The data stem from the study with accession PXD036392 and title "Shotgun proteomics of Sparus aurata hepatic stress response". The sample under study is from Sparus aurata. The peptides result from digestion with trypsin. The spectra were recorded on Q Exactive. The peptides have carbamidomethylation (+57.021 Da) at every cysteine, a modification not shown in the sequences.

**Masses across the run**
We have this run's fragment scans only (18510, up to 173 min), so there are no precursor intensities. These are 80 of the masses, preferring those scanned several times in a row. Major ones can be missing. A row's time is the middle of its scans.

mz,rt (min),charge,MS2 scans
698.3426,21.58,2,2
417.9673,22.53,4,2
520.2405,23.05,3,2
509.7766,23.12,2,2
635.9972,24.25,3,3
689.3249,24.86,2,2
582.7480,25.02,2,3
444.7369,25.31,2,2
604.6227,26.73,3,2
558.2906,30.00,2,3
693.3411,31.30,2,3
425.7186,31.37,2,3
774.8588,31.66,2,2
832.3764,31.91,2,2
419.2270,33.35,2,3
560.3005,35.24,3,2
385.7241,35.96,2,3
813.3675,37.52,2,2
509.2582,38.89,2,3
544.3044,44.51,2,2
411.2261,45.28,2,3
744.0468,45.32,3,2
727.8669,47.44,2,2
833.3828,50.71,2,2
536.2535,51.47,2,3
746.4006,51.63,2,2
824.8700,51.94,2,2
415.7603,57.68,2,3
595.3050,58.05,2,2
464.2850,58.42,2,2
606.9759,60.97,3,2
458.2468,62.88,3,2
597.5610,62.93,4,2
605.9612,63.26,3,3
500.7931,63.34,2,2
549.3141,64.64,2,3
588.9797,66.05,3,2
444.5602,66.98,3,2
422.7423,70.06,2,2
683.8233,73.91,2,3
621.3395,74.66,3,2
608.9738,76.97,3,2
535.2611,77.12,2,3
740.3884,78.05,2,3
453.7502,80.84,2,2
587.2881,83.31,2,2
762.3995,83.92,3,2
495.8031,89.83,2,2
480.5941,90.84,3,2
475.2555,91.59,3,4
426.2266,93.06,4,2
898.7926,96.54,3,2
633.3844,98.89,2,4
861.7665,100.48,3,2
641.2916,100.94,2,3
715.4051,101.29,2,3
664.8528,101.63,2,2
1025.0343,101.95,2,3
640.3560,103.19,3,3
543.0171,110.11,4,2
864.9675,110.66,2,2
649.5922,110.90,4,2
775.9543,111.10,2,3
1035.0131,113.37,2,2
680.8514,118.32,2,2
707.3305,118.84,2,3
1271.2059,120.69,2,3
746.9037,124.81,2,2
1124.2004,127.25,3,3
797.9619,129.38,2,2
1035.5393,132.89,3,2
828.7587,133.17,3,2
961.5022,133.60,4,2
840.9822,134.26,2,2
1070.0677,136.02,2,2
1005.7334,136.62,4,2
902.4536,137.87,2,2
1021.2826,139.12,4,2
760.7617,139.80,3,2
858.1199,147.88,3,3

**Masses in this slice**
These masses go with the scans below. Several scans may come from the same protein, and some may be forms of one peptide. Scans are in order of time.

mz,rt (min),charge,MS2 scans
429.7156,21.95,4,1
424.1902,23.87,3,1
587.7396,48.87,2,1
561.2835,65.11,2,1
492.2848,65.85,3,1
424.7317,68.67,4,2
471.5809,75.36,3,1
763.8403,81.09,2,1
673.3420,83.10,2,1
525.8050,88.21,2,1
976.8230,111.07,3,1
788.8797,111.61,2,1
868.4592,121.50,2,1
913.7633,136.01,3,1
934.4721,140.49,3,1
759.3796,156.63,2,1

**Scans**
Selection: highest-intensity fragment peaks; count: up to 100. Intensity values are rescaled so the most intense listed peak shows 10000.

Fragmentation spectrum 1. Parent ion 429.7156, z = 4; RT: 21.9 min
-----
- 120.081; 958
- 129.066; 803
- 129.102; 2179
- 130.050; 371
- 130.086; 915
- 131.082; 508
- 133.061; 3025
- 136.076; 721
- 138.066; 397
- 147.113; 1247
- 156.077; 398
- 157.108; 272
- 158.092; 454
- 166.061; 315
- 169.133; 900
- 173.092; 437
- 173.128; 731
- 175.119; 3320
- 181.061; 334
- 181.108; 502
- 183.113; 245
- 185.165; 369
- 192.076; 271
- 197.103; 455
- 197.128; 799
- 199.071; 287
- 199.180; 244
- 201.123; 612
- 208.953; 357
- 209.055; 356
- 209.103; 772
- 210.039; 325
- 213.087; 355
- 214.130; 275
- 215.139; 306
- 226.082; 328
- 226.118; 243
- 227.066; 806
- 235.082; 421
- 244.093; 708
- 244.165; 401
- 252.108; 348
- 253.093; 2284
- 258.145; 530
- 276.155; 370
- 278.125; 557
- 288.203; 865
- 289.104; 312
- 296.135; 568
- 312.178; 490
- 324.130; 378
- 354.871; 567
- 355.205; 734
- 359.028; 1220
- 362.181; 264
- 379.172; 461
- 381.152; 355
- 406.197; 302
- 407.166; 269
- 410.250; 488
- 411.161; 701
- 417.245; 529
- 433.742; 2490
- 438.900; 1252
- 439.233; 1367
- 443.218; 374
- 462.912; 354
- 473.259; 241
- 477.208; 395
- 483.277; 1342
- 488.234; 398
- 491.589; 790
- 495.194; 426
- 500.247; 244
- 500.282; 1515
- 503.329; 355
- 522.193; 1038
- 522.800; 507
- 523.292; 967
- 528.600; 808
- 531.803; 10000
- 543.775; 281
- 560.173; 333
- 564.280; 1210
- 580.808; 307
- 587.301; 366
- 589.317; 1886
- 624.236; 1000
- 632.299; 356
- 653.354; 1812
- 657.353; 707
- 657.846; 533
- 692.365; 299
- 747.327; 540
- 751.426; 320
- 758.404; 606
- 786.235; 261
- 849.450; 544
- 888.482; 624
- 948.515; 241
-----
Potential peptides:
  DQSAHDPVGRPIMHR - 99%
Peak assignments: y(1)-H2O at 157.108; y(1)-NH3 at 158.092; y(1) at 175.119; b(2)-H2O at 226.082; b(2)-NH3 at 227.066; b(2) at 244.093; int(SAH-H2O) at 278.125; int(SAH) at 296.135; y(2) at 312.178; int(AHD) at 324.130; y(9)+++ at 354.871; y(9)+++ isotope at 355.205; int(PVGR) at 410.250; int(SAHD) at 411.161; y(7)++ at 433.742; y(11)+++ at 438.900; y(11)+++ isotope at 439.233; y(3) at 443.218; y(8)++ at 483.277; y(13)+++ at 491.589; b(5)-NH3 at 522.193; y(9)-NH3++ at 523.292; y(9)++ at 531.803; y(10)-NH3++ at 580.808; y(10)++ at 589.317; y(5) at 653.354; y(11)++ at 657.846; y(7)-NH3 at 849.450; y(8)-NH3 at 948.515

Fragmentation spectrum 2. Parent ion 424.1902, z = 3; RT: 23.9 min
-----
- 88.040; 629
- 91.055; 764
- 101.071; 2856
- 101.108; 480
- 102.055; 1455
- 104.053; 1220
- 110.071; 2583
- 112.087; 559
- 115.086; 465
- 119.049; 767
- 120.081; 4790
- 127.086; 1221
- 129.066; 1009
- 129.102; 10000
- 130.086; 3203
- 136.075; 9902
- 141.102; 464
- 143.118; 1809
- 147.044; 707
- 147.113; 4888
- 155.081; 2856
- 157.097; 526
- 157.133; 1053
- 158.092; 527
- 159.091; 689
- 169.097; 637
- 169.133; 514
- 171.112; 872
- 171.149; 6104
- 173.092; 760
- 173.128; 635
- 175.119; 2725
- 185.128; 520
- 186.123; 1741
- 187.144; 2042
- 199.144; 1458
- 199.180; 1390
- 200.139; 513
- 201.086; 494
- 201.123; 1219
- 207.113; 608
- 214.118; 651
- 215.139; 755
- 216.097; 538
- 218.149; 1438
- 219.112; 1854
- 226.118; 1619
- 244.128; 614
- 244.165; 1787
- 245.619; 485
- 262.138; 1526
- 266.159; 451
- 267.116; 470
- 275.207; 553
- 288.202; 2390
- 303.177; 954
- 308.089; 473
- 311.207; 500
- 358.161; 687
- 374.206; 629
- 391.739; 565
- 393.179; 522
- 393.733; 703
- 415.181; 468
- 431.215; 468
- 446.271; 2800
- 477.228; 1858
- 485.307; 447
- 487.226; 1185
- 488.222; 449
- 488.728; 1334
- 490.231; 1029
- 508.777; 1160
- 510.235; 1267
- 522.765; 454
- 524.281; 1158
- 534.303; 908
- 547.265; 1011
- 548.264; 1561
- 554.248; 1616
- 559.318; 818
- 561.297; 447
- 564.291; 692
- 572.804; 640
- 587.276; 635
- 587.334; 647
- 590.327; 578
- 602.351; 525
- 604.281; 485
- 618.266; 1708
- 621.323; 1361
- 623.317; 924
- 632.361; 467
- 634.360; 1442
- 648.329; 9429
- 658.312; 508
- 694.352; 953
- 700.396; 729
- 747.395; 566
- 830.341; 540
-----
Potential peptides:
  YMDRTNPMDK - 99%
Peak assignments: Imm-D at 88.040; Imm-K at 101.108; Imm-M at 104.053; Imm-R-NH3 at 112.087; y(1)-H2O at 129.102; y(1)-NH3 at 130.086; Imm-Y at 136.075; y(1) at 147.113; y(2)-H2O at 244.128; y(4)++ at 245.619; y(2) at 262.138; a(2) at 267.116; y(3) at 393.179; y(7)++ at 431.215; y(8)++ at 488.728; y(4) at 490.231; y(9)++ at 554.248
Further peaks fit a co-eluting peptide: VVSDLASR, 2+, precursor 423.74. Ions: y(1) at 175.119; b(2) at 199.144; y(4) at 446.271; y(5) at 561.297; y(6) at 648.329; y(7) at 747.395

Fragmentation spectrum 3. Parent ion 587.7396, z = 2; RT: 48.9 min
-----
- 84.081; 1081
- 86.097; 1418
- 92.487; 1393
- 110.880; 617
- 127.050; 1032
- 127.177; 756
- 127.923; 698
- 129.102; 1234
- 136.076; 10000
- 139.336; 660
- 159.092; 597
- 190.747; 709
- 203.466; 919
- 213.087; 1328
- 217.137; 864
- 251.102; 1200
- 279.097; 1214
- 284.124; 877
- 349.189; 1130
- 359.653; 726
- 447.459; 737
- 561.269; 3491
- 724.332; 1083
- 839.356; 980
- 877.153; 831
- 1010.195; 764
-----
Potential peptides:
  GDYDYPDMAK - 90%
Peak assignments: Imm-K-NH3 at 84.081; y(1)-H2O at 129.102; Imm-Y at 136.076; int(PD) at 213.087; int(DY-CO) at 251.102; int(DY) at 279.097; y(3) at 349.189; y(5) at 561.269; y(6) at 724.332; y(7) at 839.356

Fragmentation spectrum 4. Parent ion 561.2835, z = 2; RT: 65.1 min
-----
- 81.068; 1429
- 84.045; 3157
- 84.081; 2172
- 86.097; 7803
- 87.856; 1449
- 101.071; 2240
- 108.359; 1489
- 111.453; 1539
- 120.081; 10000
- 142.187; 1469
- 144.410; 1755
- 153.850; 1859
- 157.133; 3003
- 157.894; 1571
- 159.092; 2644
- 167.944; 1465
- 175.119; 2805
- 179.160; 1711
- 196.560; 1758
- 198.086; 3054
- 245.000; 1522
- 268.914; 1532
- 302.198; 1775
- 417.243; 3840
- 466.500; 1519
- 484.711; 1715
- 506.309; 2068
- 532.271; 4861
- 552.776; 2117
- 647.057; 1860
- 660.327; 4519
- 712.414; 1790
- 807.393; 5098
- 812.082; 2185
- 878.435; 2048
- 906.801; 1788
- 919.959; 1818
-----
Potential peptides:
  QSVFQDIER - 99%
Peak assignments: Imm-E-H2O at 84.045; Imm-L/I at 86.097; a(1) at 101.071; Imm-F at 120.081; y(1) at 175.119; b(2)-H2O at 198.086; y(3) at 417.243; y(4) at 532.271; precursor-NH3++ at 552.776; y(5) at 660.327; y(6) at 807.393

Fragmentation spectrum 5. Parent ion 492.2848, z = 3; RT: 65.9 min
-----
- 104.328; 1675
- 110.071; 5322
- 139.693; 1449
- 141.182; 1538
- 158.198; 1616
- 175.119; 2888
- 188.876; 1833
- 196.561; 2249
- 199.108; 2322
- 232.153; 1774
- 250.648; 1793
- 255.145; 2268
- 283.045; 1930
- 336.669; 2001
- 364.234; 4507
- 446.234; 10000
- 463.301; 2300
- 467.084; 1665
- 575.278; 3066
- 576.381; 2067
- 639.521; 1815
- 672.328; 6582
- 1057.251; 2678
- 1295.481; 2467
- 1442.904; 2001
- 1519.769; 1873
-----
Potential peptides:
  ILHVLLNPESSPR - 99%
Peak assignments: Imm-H at 110.071; y(1) at 175.119; b(4)++ at 232.153; y(2)-NH3 at 255.145; y(6)++ at 336.669; b(3) at 364.234; y(4) at 446.234; b(4) at 463.301; y(5) at 575.278; b(5) at 576.381; y(6) at 672.328

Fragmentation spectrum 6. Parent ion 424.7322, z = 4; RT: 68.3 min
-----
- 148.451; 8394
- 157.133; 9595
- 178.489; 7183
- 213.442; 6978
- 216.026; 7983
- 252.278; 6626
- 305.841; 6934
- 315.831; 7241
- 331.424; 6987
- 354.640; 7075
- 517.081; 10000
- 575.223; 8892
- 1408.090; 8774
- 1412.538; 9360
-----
Potential peptides:
  NMNNTHSNILRLLR - 60%
Peak assignments: b(5) at 575.223

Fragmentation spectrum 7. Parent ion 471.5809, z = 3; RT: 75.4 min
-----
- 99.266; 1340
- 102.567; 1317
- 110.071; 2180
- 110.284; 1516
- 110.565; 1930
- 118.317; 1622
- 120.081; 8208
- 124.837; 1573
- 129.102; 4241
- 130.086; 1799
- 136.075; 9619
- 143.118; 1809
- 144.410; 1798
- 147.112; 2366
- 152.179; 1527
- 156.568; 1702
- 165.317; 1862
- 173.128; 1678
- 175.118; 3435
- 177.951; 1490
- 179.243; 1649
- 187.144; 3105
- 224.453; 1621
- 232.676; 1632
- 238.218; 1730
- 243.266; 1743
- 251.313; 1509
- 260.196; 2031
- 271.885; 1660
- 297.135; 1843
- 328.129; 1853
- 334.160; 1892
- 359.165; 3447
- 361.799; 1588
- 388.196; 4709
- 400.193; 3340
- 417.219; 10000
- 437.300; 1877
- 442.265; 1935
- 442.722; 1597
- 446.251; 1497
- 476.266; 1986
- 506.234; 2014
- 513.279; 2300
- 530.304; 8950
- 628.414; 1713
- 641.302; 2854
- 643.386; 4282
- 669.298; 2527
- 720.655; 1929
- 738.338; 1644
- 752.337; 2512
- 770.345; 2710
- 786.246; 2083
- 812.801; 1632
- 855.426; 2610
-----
Potential peptides:
  SRDFYTLLNQR - 99%
Peak assignments: Imm-F at 120.081; Imm-Y at 136.075; y(1) at 175.118; b(3) at 359.165; y(3)-NH3 at 400.193; y(3) at 417.219; int(TLLN) at 442.265; b(4) at 506.234; y(4)-NH3 at 513.279; y(4) at 530.304; a(5) at 641.302; y(5) at 643.386; b(5) at 669.298; b(6)-H2O at 752.337; b(6) at 770.345

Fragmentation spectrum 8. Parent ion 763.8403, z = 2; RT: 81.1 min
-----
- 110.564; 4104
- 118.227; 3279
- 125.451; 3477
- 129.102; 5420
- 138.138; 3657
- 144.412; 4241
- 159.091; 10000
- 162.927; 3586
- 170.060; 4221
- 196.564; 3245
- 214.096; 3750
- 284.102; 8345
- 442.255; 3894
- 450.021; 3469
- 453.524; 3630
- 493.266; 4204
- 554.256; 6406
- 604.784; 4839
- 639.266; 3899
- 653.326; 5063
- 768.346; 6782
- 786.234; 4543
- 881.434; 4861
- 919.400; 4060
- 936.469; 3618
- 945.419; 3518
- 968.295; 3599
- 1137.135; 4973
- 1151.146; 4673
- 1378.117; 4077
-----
Potential peptides:
  WNETDLDVSYER - 90%
Peak assignments: Imm-W at 159.091; b(2)-NH3 at 284.102; y(4) at 554.256; y(10)-H2O++ at 604.784; y(5) at 653.326; y(6) at 768.346; y(7) at 881.434

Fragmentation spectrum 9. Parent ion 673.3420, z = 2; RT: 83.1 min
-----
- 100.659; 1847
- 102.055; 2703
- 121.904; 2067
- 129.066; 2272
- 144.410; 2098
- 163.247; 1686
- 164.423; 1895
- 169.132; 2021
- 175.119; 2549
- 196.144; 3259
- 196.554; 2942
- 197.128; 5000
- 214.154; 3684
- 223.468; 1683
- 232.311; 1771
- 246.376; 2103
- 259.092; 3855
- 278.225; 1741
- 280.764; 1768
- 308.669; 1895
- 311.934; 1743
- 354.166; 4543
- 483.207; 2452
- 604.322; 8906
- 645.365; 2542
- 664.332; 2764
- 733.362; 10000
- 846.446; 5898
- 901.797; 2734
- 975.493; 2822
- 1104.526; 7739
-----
Potential peptides:
  QLEELEGAGMLR - 99%
Peak assignments: Imm-E at 102.055; int(GA) at 129.066; y(1) at 175.119; a(2) at 214.154; int(EE) at 259.092; b(3)-NH3 at 354.166; b(4)-NH3 at 483.207; y(6) at 604.322; precursor-H2O++ at 664.332; y(7) at 733.362; y(8) at 846.446; y(9) at 975.493; y(10) at 1104.526

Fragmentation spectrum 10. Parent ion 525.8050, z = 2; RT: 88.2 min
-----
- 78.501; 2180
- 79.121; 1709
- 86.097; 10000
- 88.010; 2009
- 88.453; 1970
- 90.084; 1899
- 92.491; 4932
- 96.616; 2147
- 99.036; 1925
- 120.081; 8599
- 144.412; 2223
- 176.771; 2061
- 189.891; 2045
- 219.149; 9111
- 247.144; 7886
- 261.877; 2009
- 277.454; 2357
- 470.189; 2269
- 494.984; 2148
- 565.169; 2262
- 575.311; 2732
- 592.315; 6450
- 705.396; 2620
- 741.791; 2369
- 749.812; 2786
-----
Potential peptides:
  VFVIGVGMTK - 90%
Peak assignments: Imm-L/I at 86.097; Imm-F at 120.081; a(2) at 219.149; b(2) at 247.144; y(6) at 592.315; y(7) at 705.396

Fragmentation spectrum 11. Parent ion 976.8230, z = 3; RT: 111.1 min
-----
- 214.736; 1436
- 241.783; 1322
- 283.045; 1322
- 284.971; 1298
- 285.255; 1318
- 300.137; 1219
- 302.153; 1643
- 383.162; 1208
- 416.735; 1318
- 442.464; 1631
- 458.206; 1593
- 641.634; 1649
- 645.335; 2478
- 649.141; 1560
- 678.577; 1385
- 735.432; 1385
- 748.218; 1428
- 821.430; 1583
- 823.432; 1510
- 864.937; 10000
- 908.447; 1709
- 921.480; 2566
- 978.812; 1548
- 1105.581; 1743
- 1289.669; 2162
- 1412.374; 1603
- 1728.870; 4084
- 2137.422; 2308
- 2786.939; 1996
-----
Potential peptides:
  MGLSNQDEVLLPLDNPSGNITGTVCRK - 60%
Peak assignments: b(3) at 302.153; y(12)++ at 645.335; y(7) at 821.430; y(16)++ at 864.937; y(17)++ at 921.480; y(10) at 1105.581; y(12) at 1289.669; y(16) at 1728.870

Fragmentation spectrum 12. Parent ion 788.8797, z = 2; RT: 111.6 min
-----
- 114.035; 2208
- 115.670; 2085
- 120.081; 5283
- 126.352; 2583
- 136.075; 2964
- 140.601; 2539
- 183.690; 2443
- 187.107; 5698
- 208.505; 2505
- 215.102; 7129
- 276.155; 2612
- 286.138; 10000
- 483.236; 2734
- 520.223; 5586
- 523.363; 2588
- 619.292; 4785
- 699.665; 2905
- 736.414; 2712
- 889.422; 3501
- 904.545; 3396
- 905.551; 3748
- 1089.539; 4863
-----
Potential peptides:
  DVAMASLAQAVEDEK - 99%
Peak assignments: a(2) at 187.107; b(2) at 215.102; y(2) at 276.155; b(3) at 286.138; y(4) at 520.223; y(5) at 619.292; y(8) at 889.422; y(10) at 1089.539

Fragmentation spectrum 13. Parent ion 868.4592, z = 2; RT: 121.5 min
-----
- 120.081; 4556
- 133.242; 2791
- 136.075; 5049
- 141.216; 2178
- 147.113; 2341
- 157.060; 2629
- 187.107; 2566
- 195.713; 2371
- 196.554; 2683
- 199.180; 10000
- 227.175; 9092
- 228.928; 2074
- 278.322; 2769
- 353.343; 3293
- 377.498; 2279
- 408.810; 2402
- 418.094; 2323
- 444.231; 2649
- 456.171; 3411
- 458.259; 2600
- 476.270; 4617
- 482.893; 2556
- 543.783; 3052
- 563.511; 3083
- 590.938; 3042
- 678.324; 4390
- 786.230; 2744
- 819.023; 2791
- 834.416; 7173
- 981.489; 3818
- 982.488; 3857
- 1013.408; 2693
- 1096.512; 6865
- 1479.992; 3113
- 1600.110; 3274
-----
Potential peptides:
  LLVSNLDFGVSDTDIK - 90%
Peak assignments: Imm-F at 120.081; y(1) at 147.113; int(VS) at 187.107; a(2) at 199.180; b(2) at 227.175; y(4)-H2O at 458.259; y(4) at 476.270; y(6) at 678.324; y(8) at 834.416; y(9) at 981.489; y(9) isotope at 982.488; y(10) at 1096.512

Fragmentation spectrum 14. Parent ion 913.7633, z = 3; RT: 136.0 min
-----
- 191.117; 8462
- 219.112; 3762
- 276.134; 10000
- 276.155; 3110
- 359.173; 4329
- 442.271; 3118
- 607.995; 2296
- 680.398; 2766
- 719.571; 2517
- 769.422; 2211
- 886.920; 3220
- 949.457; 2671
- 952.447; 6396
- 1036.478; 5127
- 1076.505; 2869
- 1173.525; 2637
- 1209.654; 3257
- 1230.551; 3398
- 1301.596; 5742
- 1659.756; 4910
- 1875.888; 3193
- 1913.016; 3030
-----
Potential peptides:
  AFGAGADFVMLGGMLAGHSESGGETIEK - 90%
Peak assignments: a(2) at 191.117; b(2) at 219.112; b(3) at 276.134; y(2) at 276.155; int(MLGG) at 359.173; y(18)++ at 886.920; y(9) at 949.457; y(19)++ at 952.447; y(10) at 1036.478; y(11) at 1173.525; y(12) at 1230.551; y(13) at 1301.596; y(17) at 1659.756

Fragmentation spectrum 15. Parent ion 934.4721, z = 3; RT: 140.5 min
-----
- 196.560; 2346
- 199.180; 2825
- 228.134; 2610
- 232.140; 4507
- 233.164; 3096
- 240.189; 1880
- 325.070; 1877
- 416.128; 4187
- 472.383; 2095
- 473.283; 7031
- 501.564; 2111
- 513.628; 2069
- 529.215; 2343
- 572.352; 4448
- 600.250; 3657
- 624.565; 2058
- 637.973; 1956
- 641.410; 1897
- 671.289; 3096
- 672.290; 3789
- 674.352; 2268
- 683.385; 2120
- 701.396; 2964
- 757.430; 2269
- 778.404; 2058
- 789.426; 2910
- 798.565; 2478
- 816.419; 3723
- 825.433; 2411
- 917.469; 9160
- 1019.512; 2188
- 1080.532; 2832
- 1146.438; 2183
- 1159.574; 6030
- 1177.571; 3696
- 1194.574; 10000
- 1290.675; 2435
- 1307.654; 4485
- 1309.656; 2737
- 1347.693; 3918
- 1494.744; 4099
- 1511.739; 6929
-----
Potential peptides:
  IREGYGLTEASIGFLNYTDEVGAIGR - 99%
Peak assignments: int(LN) at 228.134; y(2) at 232.140; y(5) at 473.283; y(6) at 572.352; b(13)++ at 674.352; y(7)-H2O at 683.385; y(7) at 701.396; b(7) at 789.426; y(8) at 816.419; y(9) at 917.469; b(9) at 1019.512; y(10) at 1080.532; b(11)-H2O at 1159.574; b(11) at 1177.571; y(11) at 1194.574; b(12) at 1290.675; y(12) at 1307.654; b(13) at 1347.693; b(14) at 1494.744; y(14) at 1511.739

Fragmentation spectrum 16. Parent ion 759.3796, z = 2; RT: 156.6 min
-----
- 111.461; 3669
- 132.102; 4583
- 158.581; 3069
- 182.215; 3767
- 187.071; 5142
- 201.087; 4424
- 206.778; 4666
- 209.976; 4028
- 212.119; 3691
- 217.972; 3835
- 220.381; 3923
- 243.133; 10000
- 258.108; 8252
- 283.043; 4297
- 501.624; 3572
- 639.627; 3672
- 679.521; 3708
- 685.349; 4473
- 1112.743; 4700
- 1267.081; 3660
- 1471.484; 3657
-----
Potential peptides:
  DAAINSLLQMAEEL - 90%
Peak assignments: y(1) at 132.102; b(2) at 187.071; y(2)-H2O at 243.133; b(3) at 258.108; b(7) at 685.349

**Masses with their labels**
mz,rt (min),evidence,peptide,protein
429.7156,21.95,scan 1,DQSAHDPVGRPIMHR,Xanthine dehydrogenase/oxidase (A0A671YSL1)
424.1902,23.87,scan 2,YMDRTNPMDK,SCP2
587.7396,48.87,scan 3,GDYDYPDMAK,SCP2
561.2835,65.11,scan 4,QSVFQDIER,CRYL1
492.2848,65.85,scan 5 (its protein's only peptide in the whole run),ILHVLLNPESSPR,alanine transaminase (A0A671Y7B2) (rests on one peptide)
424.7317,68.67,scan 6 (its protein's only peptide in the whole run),NMNNTHSNILRLLR (uncertain),"GRIN2B, if the peptide is right (rests on one peptide)"
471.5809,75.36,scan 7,SRDFYTLLNQR,IYD
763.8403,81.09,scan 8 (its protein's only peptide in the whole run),WNETDLDVSYER,ppp1r13l (rests on one peptide)
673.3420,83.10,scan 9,QLEELEGAGMLR,CRYL1
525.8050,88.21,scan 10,VFVIGVGMTK,SCP2
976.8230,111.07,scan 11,MGLSNQDEVLLPLDNPSGNITGTVCRK (uncertain),"uox, if the peptide is right"
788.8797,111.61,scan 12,DVAMASLAQAVEDEK,ATP5PB
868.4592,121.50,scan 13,LLVSNLDFGVSDTDIK,RRM domain-containing protein (A0A671TNQ9)
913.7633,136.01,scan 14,AFGAGADFVMLGGMLAGHSESGGETIEK,GMPR2
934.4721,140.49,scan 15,IREGYGLTEASIGFLNYTDEVGAIGR,SLC27A3
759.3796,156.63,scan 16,DAAINSLLQMAEEL,TOLLIP

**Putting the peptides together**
- Scans 2, 3 and 10: 3 peptides of Sterol carrier protein 2 (SCP2, A0A671V0N2). These scans cover residues 34-43, 51-60 and 153-162 of its 565 residues.
- Scans 4 and 9: 2 peptides of Crystallin, lambda 1 (CRYL1, A0A671UE50). These scans cover residues 52-63 and 103-111 of its 317 residues.